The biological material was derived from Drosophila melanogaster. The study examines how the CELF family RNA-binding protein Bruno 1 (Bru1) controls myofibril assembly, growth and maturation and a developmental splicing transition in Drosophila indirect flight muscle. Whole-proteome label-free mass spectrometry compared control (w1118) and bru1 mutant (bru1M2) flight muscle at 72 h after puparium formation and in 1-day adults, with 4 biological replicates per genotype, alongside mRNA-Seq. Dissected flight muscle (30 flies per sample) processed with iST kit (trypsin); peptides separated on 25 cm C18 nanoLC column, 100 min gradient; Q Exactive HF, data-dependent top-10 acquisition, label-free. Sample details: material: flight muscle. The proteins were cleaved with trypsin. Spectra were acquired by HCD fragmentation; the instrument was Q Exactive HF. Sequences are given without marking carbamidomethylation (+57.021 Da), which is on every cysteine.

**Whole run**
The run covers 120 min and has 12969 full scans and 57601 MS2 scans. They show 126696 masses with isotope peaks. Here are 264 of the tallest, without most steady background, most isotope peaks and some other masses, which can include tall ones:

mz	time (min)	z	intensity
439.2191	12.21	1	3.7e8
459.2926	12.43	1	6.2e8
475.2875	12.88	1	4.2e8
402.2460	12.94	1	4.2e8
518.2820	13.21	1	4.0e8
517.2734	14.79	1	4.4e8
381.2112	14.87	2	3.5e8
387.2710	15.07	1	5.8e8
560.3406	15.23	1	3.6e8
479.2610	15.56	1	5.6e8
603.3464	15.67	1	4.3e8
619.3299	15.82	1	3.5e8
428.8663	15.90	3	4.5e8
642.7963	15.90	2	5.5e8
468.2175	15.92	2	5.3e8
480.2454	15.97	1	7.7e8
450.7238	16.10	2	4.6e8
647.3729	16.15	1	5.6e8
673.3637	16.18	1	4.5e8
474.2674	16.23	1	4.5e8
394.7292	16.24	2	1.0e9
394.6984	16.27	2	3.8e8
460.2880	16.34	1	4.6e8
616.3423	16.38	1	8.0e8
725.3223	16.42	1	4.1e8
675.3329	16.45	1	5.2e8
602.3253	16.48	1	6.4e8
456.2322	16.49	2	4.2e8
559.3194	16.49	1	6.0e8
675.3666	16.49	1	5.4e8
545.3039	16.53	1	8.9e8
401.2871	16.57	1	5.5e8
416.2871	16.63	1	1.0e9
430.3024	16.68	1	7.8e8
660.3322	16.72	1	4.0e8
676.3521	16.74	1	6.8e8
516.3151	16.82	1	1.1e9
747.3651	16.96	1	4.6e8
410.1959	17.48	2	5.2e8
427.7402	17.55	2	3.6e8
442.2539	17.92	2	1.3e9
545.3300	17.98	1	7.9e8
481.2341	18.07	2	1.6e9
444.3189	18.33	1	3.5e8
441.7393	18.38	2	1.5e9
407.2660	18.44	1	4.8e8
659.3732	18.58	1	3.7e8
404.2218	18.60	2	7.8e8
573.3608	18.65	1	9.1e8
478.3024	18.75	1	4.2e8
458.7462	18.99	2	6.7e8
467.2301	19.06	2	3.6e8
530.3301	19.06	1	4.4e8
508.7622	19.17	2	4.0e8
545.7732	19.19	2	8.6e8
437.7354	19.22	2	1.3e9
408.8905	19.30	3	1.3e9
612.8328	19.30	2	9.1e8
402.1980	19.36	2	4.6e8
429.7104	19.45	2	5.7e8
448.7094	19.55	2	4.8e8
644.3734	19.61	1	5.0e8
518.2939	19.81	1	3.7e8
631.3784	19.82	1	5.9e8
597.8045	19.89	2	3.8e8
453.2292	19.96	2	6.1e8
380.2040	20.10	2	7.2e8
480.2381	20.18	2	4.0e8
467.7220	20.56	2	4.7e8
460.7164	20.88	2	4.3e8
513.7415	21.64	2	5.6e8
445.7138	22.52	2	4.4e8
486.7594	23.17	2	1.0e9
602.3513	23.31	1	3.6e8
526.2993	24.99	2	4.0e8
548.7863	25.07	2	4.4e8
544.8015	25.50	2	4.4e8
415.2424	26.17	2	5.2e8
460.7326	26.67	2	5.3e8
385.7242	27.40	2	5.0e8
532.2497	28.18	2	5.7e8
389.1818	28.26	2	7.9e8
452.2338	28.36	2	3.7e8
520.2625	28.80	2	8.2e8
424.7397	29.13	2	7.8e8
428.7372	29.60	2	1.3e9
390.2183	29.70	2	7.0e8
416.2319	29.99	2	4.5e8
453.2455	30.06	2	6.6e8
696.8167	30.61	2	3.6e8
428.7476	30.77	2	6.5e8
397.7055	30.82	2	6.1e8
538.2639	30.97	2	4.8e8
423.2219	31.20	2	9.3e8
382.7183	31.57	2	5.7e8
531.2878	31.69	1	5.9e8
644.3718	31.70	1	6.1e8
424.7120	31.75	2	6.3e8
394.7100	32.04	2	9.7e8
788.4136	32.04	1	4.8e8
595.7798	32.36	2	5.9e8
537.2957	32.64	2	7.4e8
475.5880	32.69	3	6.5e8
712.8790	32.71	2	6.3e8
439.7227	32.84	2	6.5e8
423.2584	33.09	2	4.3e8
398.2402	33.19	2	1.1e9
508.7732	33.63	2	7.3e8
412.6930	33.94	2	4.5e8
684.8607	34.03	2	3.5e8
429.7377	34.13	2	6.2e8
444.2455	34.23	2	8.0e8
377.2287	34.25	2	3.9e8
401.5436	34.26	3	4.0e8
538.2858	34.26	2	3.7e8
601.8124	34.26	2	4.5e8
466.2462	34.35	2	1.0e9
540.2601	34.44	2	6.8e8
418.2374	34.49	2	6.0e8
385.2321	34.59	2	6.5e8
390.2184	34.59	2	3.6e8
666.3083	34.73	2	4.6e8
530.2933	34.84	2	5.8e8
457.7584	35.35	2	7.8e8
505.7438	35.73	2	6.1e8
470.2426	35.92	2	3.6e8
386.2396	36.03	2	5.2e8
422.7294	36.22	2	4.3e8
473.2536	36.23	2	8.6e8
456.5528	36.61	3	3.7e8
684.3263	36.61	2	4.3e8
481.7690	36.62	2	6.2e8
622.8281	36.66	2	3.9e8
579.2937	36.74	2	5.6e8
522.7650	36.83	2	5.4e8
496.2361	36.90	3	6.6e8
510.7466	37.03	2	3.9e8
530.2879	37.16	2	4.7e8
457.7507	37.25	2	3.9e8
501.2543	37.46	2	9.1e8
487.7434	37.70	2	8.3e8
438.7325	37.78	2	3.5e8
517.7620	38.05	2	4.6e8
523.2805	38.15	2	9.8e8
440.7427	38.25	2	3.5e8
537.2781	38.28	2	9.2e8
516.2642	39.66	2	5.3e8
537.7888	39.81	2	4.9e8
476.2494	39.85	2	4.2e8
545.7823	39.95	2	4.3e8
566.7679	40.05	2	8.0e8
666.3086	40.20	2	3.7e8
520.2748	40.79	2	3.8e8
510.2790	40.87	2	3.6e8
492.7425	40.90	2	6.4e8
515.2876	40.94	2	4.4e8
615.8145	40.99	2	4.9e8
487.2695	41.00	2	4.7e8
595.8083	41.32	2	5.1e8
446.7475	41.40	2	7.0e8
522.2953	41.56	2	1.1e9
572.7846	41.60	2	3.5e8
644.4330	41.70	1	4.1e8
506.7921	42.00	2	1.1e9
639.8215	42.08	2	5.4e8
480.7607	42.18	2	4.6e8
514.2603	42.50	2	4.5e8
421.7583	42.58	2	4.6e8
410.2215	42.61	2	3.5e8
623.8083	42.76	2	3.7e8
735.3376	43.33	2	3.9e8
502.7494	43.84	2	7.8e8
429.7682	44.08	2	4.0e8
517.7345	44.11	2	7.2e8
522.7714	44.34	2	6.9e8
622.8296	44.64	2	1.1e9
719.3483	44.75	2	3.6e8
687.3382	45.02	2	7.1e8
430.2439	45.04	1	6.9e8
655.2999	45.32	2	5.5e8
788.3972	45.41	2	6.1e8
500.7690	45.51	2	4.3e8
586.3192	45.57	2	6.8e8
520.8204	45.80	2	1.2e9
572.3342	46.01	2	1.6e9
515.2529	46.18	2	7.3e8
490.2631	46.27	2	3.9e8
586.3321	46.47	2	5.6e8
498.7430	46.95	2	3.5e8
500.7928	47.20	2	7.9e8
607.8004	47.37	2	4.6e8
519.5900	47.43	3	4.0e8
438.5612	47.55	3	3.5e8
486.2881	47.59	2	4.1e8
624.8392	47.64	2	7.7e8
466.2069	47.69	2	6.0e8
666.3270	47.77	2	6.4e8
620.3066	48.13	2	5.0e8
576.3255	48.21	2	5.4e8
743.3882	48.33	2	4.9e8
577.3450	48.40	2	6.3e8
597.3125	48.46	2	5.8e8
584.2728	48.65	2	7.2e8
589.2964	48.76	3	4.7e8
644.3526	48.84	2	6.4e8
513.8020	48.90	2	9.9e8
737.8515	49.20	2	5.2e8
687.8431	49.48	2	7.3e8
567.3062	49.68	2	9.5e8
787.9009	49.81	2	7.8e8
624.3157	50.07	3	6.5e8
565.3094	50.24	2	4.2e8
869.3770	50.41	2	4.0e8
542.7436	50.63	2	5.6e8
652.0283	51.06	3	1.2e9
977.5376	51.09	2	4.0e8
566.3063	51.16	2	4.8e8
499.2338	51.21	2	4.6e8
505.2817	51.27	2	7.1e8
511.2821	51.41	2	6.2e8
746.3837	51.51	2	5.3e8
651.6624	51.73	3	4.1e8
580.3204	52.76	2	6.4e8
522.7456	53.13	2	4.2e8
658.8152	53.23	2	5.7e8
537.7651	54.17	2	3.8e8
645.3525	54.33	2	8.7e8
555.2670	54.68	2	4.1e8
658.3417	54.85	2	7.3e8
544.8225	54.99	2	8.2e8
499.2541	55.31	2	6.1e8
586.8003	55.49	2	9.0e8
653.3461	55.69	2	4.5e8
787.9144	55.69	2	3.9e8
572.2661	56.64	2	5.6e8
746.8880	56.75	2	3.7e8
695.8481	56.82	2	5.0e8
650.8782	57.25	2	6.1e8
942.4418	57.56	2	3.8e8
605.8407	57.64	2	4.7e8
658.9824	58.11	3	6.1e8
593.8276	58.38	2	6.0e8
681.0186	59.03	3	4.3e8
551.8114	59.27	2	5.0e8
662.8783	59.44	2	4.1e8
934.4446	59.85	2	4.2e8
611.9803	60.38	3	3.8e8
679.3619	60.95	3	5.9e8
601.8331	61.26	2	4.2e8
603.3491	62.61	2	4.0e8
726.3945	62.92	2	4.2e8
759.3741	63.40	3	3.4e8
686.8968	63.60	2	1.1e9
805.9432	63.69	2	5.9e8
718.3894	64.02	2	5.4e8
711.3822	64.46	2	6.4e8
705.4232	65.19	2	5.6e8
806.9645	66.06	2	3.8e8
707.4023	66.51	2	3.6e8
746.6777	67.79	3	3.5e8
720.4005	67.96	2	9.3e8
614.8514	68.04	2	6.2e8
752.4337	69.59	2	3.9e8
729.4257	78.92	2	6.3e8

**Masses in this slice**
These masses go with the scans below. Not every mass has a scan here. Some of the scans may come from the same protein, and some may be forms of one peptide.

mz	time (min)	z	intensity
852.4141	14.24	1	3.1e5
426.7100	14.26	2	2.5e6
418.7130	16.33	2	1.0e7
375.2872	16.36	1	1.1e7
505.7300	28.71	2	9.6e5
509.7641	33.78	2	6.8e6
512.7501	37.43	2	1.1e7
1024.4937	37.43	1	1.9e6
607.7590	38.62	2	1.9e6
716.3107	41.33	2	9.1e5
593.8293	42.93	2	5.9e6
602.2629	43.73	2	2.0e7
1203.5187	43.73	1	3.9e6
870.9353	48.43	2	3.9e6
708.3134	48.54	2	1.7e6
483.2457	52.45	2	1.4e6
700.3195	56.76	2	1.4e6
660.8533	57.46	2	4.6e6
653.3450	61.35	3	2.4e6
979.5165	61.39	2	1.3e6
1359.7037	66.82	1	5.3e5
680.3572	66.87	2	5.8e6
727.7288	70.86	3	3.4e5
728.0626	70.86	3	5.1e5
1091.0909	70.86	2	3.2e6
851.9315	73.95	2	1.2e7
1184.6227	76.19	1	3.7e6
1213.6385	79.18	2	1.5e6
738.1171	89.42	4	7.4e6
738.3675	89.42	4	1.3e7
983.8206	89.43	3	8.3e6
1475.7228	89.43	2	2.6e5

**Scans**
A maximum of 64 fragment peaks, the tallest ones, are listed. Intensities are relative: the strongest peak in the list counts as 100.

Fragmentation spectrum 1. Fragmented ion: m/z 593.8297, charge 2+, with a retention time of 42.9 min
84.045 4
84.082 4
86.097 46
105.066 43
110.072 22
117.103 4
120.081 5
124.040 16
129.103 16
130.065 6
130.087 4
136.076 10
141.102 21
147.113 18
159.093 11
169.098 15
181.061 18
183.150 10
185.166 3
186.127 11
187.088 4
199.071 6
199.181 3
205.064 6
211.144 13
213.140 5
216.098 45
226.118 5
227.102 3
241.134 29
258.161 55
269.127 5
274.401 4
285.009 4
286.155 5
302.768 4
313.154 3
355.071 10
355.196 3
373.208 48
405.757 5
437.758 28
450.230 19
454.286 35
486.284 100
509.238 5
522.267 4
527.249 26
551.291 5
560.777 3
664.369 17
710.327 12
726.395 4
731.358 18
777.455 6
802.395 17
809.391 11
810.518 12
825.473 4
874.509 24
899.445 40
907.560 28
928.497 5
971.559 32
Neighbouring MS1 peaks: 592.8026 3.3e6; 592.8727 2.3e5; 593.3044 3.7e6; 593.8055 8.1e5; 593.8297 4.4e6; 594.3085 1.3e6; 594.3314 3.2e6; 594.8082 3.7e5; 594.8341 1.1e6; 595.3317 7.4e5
Rank 1: SQPPLLTGM[+15.9949]VK (very strong)
Source protein: Trehalase (Treh, Q9W2M2)
Identified fragments: 147.113 y1, 551.291 y5, 664.369 y6, 777.455 y7, 874.509 y8, 437.758 y8 2+, 971.559 y9, 486.284 y9 2+, 216.098 b2, 313.154 b3, 129.103 y1-H2O, 130.087 y1-NH3, 405.757 y8-CH4SO 2+, 907.560 y9-CH4SO, 454.286 y9-CH4SO 2+, 199.071 b2-NH3, 84.045 immonium Q-NH3, 84.082 immonium K-NH3, 86.097 immonium L/I

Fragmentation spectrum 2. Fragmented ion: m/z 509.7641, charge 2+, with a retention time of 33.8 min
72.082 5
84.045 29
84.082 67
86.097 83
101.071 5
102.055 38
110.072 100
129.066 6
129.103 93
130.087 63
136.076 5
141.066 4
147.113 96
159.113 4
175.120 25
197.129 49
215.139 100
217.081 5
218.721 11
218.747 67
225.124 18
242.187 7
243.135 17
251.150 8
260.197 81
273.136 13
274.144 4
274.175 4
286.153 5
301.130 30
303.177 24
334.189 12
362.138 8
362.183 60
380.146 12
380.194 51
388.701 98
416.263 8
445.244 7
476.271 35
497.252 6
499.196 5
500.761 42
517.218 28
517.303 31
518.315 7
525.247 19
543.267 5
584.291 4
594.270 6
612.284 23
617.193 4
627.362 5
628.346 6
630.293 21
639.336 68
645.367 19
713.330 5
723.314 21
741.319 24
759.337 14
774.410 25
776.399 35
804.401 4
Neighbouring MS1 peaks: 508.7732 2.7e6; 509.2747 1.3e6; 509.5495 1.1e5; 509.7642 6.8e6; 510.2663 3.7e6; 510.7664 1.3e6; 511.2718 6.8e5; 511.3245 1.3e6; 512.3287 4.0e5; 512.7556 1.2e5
Rank 1: ELHYSELK (very strong)
Source protein: Trehalase (Treh, Q9W2M2)
Identified fragments: 147.113 y1, 260.197 y2, 476.271 y4, 639.336 y5, 776.399 y6, 388.701 y6 2+, 445.244 y7 2+, 243.135 b2, 380.194 b3, 630.293 b5, 759.337 b6, 129.103 y1-H2O, 130.087 y1-NH3, 242.187 y2-H2O, 225.124 b2-H2O, 362.183 b3-H2O, 525.247 b4-H2O, 612.284 b5-H2O, 741.319 b6-H2O, 102.055 a1, 215.139 a2, 500.761 prec-H2O 2+, 217.081 int. SE, 251.150 int. LH, 273.136 int. HY-CO, 301.130 int. HY, 362.138 int. YSE-H2O, 380.146 int. YSE, 84.045 immonium E-H2O, 84.082 immonium K-NH3, 86.097 immonium L/I, 110.072 immonium H, 136.076 immonium Y

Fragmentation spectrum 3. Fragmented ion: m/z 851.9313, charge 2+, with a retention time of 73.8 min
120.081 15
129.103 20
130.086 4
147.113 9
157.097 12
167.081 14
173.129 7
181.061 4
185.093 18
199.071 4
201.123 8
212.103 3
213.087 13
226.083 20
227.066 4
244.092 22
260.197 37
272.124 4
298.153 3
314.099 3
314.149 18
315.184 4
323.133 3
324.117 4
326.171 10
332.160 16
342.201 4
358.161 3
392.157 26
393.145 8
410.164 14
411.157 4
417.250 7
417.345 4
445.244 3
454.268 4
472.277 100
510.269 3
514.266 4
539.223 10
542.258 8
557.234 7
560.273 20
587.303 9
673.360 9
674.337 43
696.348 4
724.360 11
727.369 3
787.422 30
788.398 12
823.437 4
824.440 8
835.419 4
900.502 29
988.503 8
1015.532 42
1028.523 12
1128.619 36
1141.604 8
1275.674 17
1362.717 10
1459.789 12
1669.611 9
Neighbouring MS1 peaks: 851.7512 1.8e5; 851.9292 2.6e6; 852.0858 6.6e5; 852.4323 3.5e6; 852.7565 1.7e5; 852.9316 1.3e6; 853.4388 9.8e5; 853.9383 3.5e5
Rank 1: ENPSFLDLISDPDLK (very strong)
Source protein: Trehalase (Treh, Q9W2M2)
Identified fragments: 147.113 y1, 260.197 y2, 472.277 y4, 587.303 y5, 674.337 y6, 787.422 y7, 900.502 y8, 1015.532 y9, 1128.619 y10, 1275.674 y11, 1362.717 y12, 244.092 b2, 129.103 y1-H2O, 130.086 y1-NH3, 454.268 y4-H2O, 226.083 b2-H2O, 227.066 b2-NH3, 323.133 b3-H2O, 324.117 b3-NH3, 410.164 b4-H2O, 557.234 b5-H2O, 157.097 int. PS-CO, 167.081 int. PS-H2O, 173.129 int. IS-CO, 185.093 int. PS, 201.123 int. IS, 212.103 int. NP, 213.087 int. DP, 314.149 int. PSF-H2O, 326.171 int. PDL, 332.160 int. PSF, 342.201 int. LDL, 445.244 int. PSFL, 560.273 int. PSFLD, 673.360 int. PSFLDL, 120.081 immonium F

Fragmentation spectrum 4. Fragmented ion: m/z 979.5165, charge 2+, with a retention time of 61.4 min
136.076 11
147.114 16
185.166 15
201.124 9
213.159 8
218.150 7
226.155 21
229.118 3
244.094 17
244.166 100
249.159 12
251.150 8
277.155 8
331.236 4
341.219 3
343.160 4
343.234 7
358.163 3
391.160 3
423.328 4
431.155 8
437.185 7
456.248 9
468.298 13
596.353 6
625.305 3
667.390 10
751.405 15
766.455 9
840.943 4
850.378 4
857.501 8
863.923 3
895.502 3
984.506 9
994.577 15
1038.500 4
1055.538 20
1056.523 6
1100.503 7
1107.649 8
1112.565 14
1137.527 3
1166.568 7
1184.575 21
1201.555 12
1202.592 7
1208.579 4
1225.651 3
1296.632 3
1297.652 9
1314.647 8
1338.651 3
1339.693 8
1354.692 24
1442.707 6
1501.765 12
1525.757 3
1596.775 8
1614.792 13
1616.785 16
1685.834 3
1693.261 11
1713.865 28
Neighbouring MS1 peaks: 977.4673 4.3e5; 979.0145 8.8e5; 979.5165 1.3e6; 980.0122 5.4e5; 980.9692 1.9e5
Rank 1: IYCEGNLLHTIQTAVPK isolated at M+1 (very strong)
Source protein: Trehalase (Treh, Q9W2M2)
Identified fragments: 147.114 y1, 244.166 y2, 343.234 y3, 857.501 y8, 994.577 y9, 1107.649 y10, 840.943 y15 2+, 277.155 b2, 437.185 b3, 850.378 b7, 1100.503 b9, 1201.555 b10, 1314.647 b11, 1442.707 b12, 1614.792 b14, 1713.865 b15, 226.155 y2-H2O, 1296.632 b11-H2O, 1525.757 b13-H2O, 1596.775 b14-H2O, 249.159 a2, 251.150 int. LH, 341.219 int. NLL, 136.076 immonium Y

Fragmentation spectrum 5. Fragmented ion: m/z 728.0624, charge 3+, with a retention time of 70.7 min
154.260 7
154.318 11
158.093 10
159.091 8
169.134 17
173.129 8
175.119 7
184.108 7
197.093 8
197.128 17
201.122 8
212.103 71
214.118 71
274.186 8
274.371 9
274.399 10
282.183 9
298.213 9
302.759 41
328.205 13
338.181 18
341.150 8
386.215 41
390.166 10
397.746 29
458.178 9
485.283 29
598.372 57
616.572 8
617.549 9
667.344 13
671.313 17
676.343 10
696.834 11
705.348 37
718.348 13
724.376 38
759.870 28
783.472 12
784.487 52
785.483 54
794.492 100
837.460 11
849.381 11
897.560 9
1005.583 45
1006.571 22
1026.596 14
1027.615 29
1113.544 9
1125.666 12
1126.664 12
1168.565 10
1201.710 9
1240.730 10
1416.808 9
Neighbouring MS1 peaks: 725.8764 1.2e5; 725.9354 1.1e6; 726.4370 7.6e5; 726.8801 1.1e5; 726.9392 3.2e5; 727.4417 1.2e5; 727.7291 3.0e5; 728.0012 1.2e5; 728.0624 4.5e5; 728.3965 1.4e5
Rank 1: NPEYYSIIPVPNPVIVPGGR isolated at M+1 (strong)
Source protein: Trehalase (Treh, Q9W2M2)
Identified fragments: 175.119 y1, 386.215 y4, 485.283 y5, 598.372 y6, 794.492 y8, 397.746 y8 2+, 1005.583 y10, 1201.710 y12, 212.103 b2, 341.150 b3, 158.093 y1-NH3, 849.381 b7-H2O, 184.108 a2, 390.166 int. PEY

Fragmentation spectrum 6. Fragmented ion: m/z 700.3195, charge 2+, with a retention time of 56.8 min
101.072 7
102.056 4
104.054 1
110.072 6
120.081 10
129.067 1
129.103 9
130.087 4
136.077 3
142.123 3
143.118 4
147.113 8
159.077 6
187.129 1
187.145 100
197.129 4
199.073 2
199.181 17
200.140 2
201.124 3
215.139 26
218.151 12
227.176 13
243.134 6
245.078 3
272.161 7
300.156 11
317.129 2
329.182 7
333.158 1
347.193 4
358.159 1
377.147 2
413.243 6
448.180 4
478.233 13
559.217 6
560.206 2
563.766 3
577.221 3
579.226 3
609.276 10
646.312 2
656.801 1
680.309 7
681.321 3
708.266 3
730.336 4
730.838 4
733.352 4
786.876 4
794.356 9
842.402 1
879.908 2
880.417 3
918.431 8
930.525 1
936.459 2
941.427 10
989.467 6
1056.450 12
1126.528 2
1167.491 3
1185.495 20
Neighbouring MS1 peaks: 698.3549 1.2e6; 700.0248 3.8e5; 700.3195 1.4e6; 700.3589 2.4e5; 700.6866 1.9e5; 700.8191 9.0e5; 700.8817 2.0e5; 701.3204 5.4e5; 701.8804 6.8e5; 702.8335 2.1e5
Rank 1: TLEDFNAMMEAK (very strong)
Source protein: Trehalase (Treh, Q9W2M2)
Identified fragments: 147.113 y1, 218.151 y2, 347.193 y3, 478.233 y4, 609.276 y5, 680.309 y6, 794.356 y7, 941.427 y8, 1056.450 y9, 1185.495 y10, 215.139 b2, 129.103 y1-H2O, 130.087 y1-NH3, 200.140 y2-H2O, 201.124 y2-NH3, 329.182 y3-H2O, 1167.491 y10-H2O, 197.129 b2-H2O, 187.145 a2, 243.134 int. LE, 245.078 int. ED, 317.129 int. NAM, 333.158 int. FNA, 358.159 int. LED, 377.147 int. DFN, 102.056 immonium E, 104.054 immonium M, 120.081 immonium F

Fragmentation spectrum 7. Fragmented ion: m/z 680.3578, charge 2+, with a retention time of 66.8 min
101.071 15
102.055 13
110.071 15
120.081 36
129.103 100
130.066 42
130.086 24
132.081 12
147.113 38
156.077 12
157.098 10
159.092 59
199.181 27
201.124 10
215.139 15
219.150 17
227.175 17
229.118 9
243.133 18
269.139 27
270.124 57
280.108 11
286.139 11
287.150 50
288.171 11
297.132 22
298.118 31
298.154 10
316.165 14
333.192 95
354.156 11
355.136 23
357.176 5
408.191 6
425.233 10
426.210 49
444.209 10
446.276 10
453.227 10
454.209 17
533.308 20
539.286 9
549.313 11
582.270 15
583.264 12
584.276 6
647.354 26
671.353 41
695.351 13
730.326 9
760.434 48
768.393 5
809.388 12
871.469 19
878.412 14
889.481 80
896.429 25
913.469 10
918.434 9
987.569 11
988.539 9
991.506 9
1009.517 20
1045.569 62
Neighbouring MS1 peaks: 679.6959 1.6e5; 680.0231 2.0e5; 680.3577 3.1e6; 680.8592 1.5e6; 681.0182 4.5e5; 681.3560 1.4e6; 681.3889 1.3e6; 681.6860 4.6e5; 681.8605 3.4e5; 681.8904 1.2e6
Rank 1: QWGVELNSIWK (very strong)
Source protein: Trehalase (Treh, Q9W2M2)
Identified fragments: 147.113 y1, 333.192 y2, 446.276 y3, 533.308 y4, 647.354 y5, 760.434 y6, 889.481 y7, 988.539 y8, 1045.569 y9, 129.103 y1-H2O, 130.086 y1-NH3, 316.165 y2-NH3, 871.469 y7-H2O, 297.132 b2-H2O, 298.118 b2-NH3, 354.156 b3-H2O, 355.136 b3-NH3, 453.227 b4-H2O, 454.209 b4-NH3, 582.270 b5-H2O, 695.351 b6-H2O, 809.388 b7-H2O, 896.429 b8-H2O, 1009.517 b9-H2O, 101.071 a1, 287.150 a2, 671.353 prec-H2O 2+, 157.098 int. GV, 201.124 int. SI, 215.139 int. EL-CO, 229.118 int. VE, 243.133 int. EL, 286.139 int. GVE, 357.176 int. ELN, 444.209 int. ELNS, 102.055 immonium E, 159.092 immonium W

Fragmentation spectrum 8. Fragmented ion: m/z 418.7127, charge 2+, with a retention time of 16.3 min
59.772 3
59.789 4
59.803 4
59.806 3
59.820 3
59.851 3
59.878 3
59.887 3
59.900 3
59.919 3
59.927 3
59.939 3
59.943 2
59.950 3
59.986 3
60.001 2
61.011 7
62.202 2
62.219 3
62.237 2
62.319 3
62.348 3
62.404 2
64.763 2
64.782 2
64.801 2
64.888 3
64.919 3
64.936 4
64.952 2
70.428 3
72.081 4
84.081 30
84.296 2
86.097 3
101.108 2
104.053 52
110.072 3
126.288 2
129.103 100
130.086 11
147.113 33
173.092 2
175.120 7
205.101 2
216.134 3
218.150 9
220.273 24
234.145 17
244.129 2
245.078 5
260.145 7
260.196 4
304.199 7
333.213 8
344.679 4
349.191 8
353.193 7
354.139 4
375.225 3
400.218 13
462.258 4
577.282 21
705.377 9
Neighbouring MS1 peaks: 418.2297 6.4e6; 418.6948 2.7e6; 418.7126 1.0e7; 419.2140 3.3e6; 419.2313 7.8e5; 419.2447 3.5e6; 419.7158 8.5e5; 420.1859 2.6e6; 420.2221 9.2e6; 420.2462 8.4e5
Rank 1: MKDEVSK (very strong)
Source protein: Trehalase (Treh, Q9W2M2)
Identified fragments: 147.113 y1, 234.145 y2, 333.213 y3, 462.258 y4, 577.282 y5, 705.377 y6, 353.193 y6 2+, 260.145 b2, 129.103 y1-H2O, 130.086 y1-NH3, 216.134 y2-H2O, 344.679 y6-NH3 2+, 72.081 immonium V, 84.081 immonium K-NH3, 101.108 immonium K, 104.053 immonium M

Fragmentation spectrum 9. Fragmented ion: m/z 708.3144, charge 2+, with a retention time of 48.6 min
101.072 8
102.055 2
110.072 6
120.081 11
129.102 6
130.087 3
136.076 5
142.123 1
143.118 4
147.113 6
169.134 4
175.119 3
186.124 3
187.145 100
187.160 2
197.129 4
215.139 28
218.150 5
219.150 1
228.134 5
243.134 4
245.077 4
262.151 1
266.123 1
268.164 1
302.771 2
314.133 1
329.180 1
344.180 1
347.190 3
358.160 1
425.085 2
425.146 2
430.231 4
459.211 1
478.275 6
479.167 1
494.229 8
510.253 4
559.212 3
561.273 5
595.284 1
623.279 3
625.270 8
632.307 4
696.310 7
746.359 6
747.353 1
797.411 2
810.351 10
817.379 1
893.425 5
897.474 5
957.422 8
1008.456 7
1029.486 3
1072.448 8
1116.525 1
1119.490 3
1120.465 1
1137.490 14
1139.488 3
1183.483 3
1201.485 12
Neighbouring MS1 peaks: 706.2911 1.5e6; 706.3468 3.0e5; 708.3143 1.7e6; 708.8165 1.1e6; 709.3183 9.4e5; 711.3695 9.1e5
Compared with scan 6, this peptide measures about 15.99 Da heavier. Shared peaks include scan 6's b2, y1, y2 and y3. Shifted by that mass: scan 6's y4 to 494.229, y5 to 625.270, y6 to 696.310, y7 to 810.351, y8 to 957.422.
Rank 1: TLEDFNAMM[+15.9949]EAK (strong)
Source protein: Trehalase (Treh, Q9W2M2)
Identified fragments: 147.113 y1, 218.150 y2, 347.190 y3, 494.229 y4, 625.270 y5, 696.310 y6, 810.351 y7, 957.422 y8, 1072.448 y9, 1201.485 y10, 215.139 b2, 344.180 b3, 459.211 b4, 129.102 y1-H2O, 130.087 y1-NH3, 329.180 y3-H2O, 430.231 y4-CH4SO, 561.273 y5-CH4SO, 632.307 y6-CH4SO, 893.425 y8-CH4SO, 1137.490 y10-CH4SO, 1183.483 y10-H2O, 197.129 b2-H2O, 187.145 a2, 243.134 int. LE, 245.077 int. ED, 358.160 int. LED, 479.167 int. AMM[+15.9949]E, 102.055 immonium E, 120.081 immonium F, 219.150 y2 isotope

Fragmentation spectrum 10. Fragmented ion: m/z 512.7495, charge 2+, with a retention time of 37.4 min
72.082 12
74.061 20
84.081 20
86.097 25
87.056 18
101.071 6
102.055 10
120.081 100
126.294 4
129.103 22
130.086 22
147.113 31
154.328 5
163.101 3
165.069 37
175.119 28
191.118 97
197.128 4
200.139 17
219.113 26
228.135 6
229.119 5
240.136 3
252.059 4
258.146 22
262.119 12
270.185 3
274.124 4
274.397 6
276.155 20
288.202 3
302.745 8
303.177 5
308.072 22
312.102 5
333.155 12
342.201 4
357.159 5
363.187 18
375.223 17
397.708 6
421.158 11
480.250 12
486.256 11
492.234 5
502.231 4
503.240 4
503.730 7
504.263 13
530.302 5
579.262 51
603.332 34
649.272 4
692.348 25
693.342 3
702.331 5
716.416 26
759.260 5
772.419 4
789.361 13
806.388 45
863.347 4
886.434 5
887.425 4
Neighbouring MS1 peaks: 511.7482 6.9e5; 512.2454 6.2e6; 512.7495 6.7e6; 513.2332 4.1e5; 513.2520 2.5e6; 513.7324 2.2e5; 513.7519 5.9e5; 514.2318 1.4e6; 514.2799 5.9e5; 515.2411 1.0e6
Rank 1: AFNISESEK (very strong)
Source protein: Trehalase (Treh, Q9W2M2)
Identified fragments: 147.113 y1, 276.155 y2, 363.187 y3, 492.234 y4, 579.262 y5, 692.348 y6, 806.388 y7, 219.113 b2, 333.155 b3, 129.103 y1-H2O, 130.086 y1-NH3, 258.146 y2-H2O, 789.361 y7-NH3, 191.118 a2, 200.139 int. NI-CO, 228.135 int. NI, 262.119 int. FN, 84.081 immonium K-NH3, 86.097 immonium L/I, 87.056 immonium N, 102.055 immonium E, 120.081 immonium F

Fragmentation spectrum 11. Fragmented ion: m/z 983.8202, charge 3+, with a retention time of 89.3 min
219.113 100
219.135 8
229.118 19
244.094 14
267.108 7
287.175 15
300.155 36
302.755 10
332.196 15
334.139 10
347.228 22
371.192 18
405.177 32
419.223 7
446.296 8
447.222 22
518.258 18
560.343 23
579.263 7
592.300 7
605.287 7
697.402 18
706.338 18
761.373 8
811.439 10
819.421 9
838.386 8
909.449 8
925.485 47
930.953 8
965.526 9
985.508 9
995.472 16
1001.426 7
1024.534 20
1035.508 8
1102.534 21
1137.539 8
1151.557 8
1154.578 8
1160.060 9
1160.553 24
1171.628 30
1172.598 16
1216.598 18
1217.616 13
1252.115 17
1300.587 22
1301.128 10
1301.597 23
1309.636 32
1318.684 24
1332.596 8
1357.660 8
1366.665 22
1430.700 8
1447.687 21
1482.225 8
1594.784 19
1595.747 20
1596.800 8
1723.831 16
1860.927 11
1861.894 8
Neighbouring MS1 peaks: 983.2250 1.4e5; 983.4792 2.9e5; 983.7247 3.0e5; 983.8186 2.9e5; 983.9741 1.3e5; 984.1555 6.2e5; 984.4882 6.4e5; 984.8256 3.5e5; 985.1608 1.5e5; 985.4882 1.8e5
Rank 1: FAIDALDTLEHEFEFFVNNHNVTVK (very strong)
Source protein: Trehalase (Treh, Q9W2M2)
Identified fragments: 347.228 y3, 446.296 y4, 560.343 y5, 697.402 y6, 811.439 y7, 925.485 y8, 1024.534 y9, 1171.628 y10, 1318.684 y11, 1594.784 y13, 1723.831 y14, 1860.927 y15, 930.953 y15 2+, 995.472 y16 2+, 1102.534 y18 2+, 1160.060 y19 2+, 1216.598 y20 2+, 1252.115 y21 2+, 1309.636 y22 2+, 219.113 b2, 332.196 b3, 447.222 b4, 518.258 b5, 1154.578 y10-NH3, 1430.700 y12-NH3, 1151.557 y19-NH3 2+, 1301.128 y22-NH3 2+, 1357.660 y23-NH3 2+, 229.118 int. ID, 267.108 int. EH, 300.155 int. AID, 371.192 int. AIDA

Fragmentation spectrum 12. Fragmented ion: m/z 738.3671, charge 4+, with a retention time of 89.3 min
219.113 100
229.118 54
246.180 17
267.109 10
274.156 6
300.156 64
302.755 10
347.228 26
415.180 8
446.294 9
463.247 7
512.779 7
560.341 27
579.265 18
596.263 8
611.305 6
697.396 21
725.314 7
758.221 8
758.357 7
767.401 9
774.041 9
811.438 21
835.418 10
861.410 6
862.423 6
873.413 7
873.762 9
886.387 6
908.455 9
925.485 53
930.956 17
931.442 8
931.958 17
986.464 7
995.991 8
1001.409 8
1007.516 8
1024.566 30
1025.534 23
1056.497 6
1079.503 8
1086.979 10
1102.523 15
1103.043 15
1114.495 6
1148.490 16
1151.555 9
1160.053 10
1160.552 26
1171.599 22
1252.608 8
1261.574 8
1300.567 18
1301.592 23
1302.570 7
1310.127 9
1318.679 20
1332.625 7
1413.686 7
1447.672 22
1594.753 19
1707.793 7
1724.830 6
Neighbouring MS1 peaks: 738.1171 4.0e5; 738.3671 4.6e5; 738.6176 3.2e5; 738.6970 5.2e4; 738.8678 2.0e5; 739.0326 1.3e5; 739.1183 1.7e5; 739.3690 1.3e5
Rank 1: FAIDALDTLEHEFEFFVNNHNVTVK isolated at M+1 (very strong)
Source protein: Trehalase (Treh, Q9W2M2)
Identified fragments: 246.180 y2, 347.228 y3, 446.294 y4, 560.341 y5, 697.396 y6, 811.438 y7, 925.485 y8, 463.247 y8 2+, 1024.566 y9, 512.779 y9 2+, 1171.599 y10, 1318.679 y11, 862.423 y14 2+, 930.956 y15 2+, 1102.523 y18 2+, 1160.053 y19 2+, 873.413 y22 3+, 219.113 b2, 908.455 y8-NH3, 1007.516 y9-NH3, 986.464 y16-H2O 2+, 1151.555 y19-NH3 2+, 229.118 int. ID, 267.109 int. EH, 300.156 int. AID, 415.180 int. DALD, 1160.552 y19 2+ isotope

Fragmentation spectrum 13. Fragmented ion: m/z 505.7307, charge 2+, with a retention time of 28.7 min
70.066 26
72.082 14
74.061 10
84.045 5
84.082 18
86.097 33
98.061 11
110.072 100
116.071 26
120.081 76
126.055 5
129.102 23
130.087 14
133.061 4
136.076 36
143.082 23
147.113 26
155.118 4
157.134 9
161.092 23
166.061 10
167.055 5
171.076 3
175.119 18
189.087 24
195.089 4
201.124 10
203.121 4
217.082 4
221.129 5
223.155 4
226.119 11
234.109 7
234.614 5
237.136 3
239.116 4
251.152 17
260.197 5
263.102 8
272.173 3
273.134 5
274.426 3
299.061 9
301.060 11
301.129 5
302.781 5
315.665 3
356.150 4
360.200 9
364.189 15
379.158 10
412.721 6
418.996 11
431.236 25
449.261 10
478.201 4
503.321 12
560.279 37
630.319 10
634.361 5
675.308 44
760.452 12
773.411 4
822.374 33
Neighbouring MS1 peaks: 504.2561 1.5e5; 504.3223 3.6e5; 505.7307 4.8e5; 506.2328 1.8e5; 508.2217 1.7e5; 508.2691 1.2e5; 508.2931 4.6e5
Rank 1: STFDEANAR (very strong)
Source protein: Menage a trois, isoform A (metro, A1Z8G0)
Identified fragments: 175.119 y1, 360.200 y3, 431.236 y4, 560.279 y5, 675.308 y6, 822.374 y7, 189.087 b2, 171.076 b2-H2O, 161.092 a2, 74.061 immonium T, 84.045 immonium E-H2O, 120.081 immonium F

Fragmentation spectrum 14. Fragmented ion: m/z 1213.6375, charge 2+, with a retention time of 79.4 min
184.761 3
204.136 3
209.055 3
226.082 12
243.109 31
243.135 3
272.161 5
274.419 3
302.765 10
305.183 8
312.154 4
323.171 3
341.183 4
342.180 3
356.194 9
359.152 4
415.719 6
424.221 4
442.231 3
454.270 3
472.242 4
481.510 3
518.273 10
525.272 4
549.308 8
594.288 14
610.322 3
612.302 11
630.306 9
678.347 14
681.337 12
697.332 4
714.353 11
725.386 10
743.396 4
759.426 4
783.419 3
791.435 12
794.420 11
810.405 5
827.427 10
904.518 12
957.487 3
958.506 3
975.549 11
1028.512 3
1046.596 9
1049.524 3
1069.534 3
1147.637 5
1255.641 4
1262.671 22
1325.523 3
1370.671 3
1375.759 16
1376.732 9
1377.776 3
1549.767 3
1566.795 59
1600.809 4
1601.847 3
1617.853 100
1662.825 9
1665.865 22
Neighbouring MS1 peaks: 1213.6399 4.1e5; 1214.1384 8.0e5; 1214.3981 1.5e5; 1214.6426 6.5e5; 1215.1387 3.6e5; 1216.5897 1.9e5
Rank 1: SALSTTSIVPVDLNAYLYWNAK (strong)
Source protein: Trehalase (Treh, Q9W2M2)
Identified fragments: 518.273 y4, 681.337 y5, 794.420 y6, 957.487 y7, 1028.512 y8, 1255.641 y10, 1370.671 y11, 1566.795 y13, 1665.865 y14, 272.161 b3, 1549.767 y13-NH3, 341.183 b4-H2O, 442.231 b5-H2O, 630.306 b7-H2O, 743.396 b8-H2O, 312.154 int. PVD, 610.322 int. PVDLNA

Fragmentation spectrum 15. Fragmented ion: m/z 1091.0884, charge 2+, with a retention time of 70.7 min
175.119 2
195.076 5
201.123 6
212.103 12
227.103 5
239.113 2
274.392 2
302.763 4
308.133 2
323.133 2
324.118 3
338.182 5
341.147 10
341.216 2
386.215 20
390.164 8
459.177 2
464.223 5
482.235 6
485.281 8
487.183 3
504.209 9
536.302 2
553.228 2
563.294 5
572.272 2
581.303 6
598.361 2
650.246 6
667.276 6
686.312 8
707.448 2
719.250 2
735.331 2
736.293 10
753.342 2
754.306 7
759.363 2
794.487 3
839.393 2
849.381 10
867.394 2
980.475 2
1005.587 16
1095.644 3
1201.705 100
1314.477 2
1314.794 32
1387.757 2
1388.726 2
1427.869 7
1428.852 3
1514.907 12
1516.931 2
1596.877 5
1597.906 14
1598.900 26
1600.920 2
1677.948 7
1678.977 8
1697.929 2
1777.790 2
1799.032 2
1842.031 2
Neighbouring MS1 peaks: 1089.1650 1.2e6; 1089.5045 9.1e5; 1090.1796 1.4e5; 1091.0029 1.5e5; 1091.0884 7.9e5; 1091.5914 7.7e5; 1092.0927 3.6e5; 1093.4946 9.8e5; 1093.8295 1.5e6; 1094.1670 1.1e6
Rank 1: NPEYYSIIPVPNPVIVPGGR (very strong)
Source protein: Trehalase (Treh, Q9W2M2)
Identified fragments: 175.119 y1, 386.215 y4, 485.281 y5, 598.361 y6, 794.487 y8, 1005.587 y10, 1201.705 y12, 1314.794 y13, 1427.869 y14, 1514.907 y15, 1677.948 y16, 212.103 b2, 341.147 b3, 504.209 b4, 667.276 b5, 754.306 b6, 867.394 b7, 980.475 b8, 195.076 b2-NH3, 323.133 b3-H2O, 324.118 b3-NH3, 487.183 b4-NH3, 650.246 b5-NH3, 736.293 b6-H2O, 849.381 b7-H2O, 839.393 a7, 201.123 int. SI, 227.103 int. PE, 390.164 int. PEY, 553.228 int. PEYY, 753.342 int. PEYYSI

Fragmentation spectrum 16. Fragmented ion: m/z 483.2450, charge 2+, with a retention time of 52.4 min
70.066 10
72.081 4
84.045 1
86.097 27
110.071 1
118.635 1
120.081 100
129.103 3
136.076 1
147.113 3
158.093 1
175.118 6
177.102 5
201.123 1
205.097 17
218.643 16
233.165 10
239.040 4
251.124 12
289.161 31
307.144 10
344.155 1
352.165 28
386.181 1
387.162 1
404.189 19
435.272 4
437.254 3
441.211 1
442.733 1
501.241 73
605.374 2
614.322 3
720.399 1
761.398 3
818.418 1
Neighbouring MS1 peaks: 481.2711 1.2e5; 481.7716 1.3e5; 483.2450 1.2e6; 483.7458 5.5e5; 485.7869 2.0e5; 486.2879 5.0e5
Rank 1: FGFIPN[+0.9840]GGR (very strong)
Source protein: Trehalase (Treh, Q9W2M2)
Identified fragments: 175.118 y1, 289.161 y3, 404.189 y4, 501.241 y5, 251.124 y5 2+, 614.322 y6, 761.398 y7, 818.418 y8, 205.097 b2, 352.165 b3, 158.093 y1-NH3, 386.181 y4-H2O, 387.162 y4-NH3, 177.102 a2, 70.066 immonium P, 86.097 immonium L/I, 120.081 immonium F

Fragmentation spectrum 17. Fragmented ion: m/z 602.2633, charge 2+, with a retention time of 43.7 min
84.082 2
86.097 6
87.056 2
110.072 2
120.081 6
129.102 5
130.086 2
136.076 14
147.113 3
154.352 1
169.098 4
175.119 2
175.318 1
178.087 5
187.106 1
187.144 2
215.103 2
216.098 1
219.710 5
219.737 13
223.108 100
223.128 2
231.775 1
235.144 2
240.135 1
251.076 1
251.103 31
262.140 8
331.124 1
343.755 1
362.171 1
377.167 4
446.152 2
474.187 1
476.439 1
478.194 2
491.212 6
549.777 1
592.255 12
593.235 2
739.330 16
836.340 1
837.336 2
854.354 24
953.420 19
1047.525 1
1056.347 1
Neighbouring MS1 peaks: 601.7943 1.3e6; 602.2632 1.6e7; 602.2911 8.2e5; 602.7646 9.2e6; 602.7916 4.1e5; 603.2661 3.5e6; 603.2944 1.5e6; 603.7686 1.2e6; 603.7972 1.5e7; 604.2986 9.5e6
Rank 1: SYVDFTNDDK (very strong)
Source protein: Trehalase (Treh, Q9W2M2)
Identified fragments: 147.113 y1, 262.140 y2, 377.167 y3, 491.212 y4, 592.255 y5, 739.330 y6, 854.354 y7, 953.420 y8, 251.103 b2, 129.102 y1-H2O, 130.086 y1-NH3, 474.187 y4-NH3, 836.340 y7-H2O, 223.108 a2, 187.106 int. VD-CO, 215.103 int. VD, 216.098 int. TN, 331.124 int. TND, 362.171 int. VDF, 446.152 int. TNDD, 478.194 int. DFTN, 84.082 immonium K-NH3, 87.056 immonium N, 120.081 immonium F, 136.076 immonium Y

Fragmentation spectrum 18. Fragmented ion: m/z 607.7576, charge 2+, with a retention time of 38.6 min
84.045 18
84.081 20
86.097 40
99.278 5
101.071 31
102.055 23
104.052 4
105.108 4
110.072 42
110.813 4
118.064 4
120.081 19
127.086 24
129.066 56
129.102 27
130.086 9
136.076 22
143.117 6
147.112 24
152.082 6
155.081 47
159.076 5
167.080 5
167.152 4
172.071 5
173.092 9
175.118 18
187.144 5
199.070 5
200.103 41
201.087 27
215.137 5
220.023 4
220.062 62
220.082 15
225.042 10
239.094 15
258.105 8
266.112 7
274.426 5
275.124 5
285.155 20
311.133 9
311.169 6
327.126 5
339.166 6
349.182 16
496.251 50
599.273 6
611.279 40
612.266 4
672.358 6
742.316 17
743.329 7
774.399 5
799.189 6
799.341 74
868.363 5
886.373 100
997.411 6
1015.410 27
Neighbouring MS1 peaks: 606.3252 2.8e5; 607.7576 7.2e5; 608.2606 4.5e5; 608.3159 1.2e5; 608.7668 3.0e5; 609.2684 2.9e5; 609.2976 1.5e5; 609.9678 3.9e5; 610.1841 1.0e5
Rank 1: AGAESGMDFSSR (very strong)
Source protein: Trehalase (Treh, Q9W2M2)
Identified fragments: 175.118 y1, 349.182 y3, 496.251 y4, 611.279 y5, 742.316 y6, 799.341 y7, 886.373 y8, 1015.410 y9, 129.066 b2, 200.103 b3, 868.363 y8-H2O, 997.411 y9-H2O, 311.133 b4-H2O, 101.071 a2, 173.092 int. AE-CO, 201.087 int. AE, 84.045 immonium E-H2O, 102.055 immonium E, 104.052 immonium M, 120.081 immonium F

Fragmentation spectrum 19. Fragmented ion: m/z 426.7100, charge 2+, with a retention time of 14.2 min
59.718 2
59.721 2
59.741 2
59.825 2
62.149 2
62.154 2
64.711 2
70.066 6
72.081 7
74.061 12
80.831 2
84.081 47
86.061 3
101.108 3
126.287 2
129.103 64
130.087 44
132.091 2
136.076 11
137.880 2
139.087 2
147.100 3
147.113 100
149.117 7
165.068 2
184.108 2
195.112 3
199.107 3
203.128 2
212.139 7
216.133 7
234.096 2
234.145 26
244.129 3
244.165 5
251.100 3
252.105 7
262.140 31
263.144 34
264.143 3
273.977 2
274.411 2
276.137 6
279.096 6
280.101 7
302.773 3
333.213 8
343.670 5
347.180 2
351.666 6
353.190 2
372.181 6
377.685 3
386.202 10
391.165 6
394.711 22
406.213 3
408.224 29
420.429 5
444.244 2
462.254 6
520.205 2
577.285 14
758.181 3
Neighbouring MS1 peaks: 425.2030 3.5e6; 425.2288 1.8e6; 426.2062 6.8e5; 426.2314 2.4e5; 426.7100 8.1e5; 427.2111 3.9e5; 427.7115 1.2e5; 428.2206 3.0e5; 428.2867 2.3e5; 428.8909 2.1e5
Compared with scan 8, the neutral mass is about 15.99 Da heavier. Recurring here: scan 8's y1, y2, y3, y4, y5 and y6 2+. Shifted by that mass: that scan's b2 to 276.137.
Rank 1: M[+15.9949]KDEVSK (very strong)
Source protein: Trehalase (Treh, Q9W2M2)
Identified fragments: 147.113 y1, 234.145 y2, 333.213 y3, 462.254 y4, 577.285 y5, 353.190 y6 2+, 276.137 b2, 391.165 b3, 520.205 b4, 129.103 y1-H2O, 130.087 y1-NH3, 216.133 y2-H2O, 444.244 y4-H2O, 212.139 b2-CH4SO, 394.711 prec-CH4SO 2+, 72.081 immonium V, 84.081 immonium K-NH3, 101.108 immonium K

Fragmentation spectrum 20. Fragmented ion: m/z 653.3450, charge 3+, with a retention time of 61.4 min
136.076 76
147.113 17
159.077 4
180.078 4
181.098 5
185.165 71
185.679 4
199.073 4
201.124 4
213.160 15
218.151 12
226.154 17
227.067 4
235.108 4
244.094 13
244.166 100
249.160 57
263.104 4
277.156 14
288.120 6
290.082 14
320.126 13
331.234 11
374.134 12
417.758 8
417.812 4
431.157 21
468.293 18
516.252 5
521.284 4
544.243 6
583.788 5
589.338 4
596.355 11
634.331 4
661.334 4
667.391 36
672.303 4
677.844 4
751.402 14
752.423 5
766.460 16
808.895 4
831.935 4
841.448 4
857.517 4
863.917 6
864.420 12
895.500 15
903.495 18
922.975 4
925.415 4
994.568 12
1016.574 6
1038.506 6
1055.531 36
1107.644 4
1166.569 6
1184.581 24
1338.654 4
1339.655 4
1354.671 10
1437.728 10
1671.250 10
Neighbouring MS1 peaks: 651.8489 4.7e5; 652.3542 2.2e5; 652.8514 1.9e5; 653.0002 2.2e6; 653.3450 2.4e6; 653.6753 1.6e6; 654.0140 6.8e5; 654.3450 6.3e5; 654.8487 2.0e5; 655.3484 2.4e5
Rank 1: IYCEGNLLHTIQTAVPK isolated at M+1 (very weak) / IYCEGN[+0.9840]LLHTIQTAVPK (very weak)
Either deamidation, or the instrument picked a heavier isotope.
Source protein: Trehalase (Treh, Q9W2M2), if the peptide is right
Identified fragments under the best match: 147.113 y1, 244.166 y2, 857.517 y8, 994.568 y9, 1107.644 y10, 277.156 b2, 226.154 y2-H2O, 831.935 y15-H2O 2+, 249.160 a2, 136.076 immonium Y

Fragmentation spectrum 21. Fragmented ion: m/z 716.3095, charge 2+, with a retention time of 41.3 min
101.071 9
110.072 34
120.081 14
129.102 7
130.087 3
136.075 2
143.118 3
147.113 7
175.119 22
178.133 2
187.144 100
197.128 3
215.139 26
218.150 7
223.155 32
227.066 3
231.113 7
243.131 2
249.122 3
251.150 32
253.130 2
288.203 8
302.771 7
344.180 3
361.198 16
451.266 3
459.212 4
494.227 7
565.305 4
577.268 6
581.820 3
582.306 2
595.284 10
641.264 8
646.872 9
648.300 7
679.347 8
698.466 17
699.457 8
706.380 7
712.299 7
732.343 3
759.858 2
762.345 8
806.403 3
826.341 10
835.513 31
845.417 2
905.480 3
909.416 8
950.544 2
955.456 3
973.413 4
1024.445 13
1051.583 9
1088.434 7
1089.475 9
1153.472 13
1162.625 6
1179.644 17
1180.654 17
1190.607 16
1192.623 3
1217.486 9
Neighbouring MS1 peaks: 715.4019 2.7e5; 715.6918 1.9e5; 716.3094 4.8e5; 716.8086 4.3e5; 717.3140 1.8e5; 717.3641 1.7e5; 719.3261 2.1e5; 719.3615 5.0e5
Compared with scan 9, this peptide measures about 15.99 Da heavier. Recurring here: scan 9's b2, b3, b4, y1, y2 and y4. Shifted by that mass: that scan's y5 to 641.264, y6 to 712.299, y7 to 826.341, y8 to 973.413, y9 to 1088.434.
Rank 1: TLEDFNAM[+15.9949]M[+15.9949]EAK (very strong)
Source protein: Trehalase (Treh, Q9W2M2)
Identified fragments: 147.113 y1, 218.150 y2, 494.227 y4, 641.264 y5, 712.299 y6, 826.341 y7, 973.413 y8, 1088.434 y9, 1217.486 y10, 215.139 b2, 344.180 b3, 459.212 b4, 129.102 y1-H2O, 130.087 y1-NH3, 577.268 y5-CH4SO, 648.300 y6-CH4SO, 762.345 y7-CH4SO, 909.416 y8-CH4SO, 1024.445 y9-CH4SO, 197.128 b2-H2O, 187.144 a2, 120.081 immonium F

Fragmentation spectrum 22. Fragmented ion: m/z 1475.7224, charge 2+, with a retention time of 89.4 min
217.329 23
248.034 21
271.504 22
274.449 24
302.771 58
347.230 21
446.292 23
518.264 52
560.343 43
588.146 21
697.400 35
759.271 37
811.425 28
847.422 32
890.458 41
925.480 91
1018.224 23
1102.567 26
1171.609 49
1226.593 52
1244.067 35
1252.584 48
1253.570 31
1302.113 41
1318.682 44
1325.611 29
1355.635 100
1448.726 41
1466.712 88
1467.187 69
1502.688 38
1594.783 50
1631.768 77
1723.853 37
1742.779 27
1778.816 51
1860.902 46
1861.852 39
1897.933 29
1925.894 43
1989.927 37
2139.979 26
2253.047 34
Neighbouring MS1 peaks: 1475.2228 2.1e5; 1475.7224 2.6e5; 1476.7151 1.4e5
Rank 1: FAIDALDTLEHEFEFFVNNHNVTVK isolated at M+1 (very strong)
Source protein: Trehalase (Treh, Q9W2M2)
Identified fragments: 347.230 y3, 446.292 y4, 560.343 y5, 697.400 y6, 925.480 y8, 1171.609 y10, 1318.682 y11, 1594.783 y13, 1723.853 y14, 1860.902 y15, 1989.927 y16, 518.264 b5, 847.422 b8, 1226.593 b11, 1355.635 b12, 1502.688 b13, 1631.768 b14, 1778.816 b15, 1925.894 b16, 2253.047 b19, 1252.584 b21 2+, 1302.113 b22 2+, 1244.067 b21-NH3 2+, 1466.712 prec-NH3 2+

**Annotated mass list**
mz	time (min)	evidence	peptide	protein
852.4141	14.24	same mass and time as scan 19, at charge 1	M[+15.9949]KDEVSK	Treh
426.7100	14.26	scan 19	M[+15.9949]KDEVSK	Treh
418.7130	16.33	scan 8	MKDEVSK	Treh
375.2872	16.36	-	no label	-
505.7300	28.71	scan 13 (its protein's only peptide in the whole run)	STFDEANAR	metro (rests on one peptide)
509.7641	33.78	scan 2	ELHYSELK	Treh
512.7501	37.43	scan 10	AFNISESEK	Treh
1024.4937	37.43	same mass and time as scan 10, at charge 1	AFNISESEK	Treh
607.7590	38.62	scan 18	AGAESGMDFSSR	Treh
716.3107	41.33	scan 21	TLEDFNAM[+15.9949]M[+15.9949]EAK	Treh
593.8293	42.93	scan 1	SQPPLLTGM[+15.9949]VK	Treh
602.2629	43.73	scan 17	SYVDFTNDDK	Treh
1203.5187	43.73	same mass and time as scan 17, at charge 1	SYVDFTNDDK	Treh
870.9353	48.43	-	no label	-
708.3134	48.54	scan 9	TLEDFNAMM[+15.9949]EAK	Treh
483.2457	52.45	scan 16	FGFIPN[+0.9840]GGR	Treh
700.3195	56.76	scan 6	TLEDFNAMMEAK	Treh
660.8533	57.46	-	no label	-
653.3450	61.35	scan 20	IYCEGNLLHTIQTAVPK isolated at M+1 (only a guess)	Treh, if the peptide is right
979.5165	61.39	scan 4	IYCEGNLLHTIQTAVPK isolated at M+1	Treh
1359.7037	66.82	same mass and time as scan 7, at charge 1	QWGVELNSIWK	Treh
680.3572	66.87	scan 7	QWGVELNSIWK	Treh
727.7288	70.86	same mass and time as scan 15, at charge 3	NPEYYSIIPVPNPVIVPGGR	Treh
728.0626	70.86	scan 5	NPEYYSIIPVPNPVIVPGGR isolated at M+1	Treh
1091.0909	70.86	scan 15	NPEYYSIIPVPNPVIVPGGR	Treh
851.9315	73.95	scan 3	ENPSFLDLISDPDLK	Treh
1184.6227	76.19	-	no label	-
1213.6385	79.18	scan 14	SALSTTSIVPVDLNAYLYWNAK	Treh
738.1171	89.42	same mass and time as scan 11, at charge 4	FAIDALDTLEHEFEFFVNNHNVTVK	Treh
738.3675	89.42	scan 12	FAIDALDTLEHEFEFFVNNHNVTVK isolated at M+1	Treh
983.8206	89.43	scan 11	FAIDALDTLEHEFEFFVNNHNVTVK	Treh
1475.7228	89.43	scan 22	FAIDALDTLEHEFEFFVNNHNVTVK isolated at M+1	Treh

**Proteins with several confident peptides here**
- Scans 1, 2, 3, 4, 5, 6, 7, 8, 9, 10, 11, 12, 14, 15, 16, 17, 18, 19, 21 and 22: 14 peptides of Trehalase (Treh, Q9W2M2). These scans cover residues 55-71, 91-102, 136-161, 167-193, 232-240, 247-292, 328-347, 361-382 and 449-457 of its 596 residues. Scan 20 may belong here too.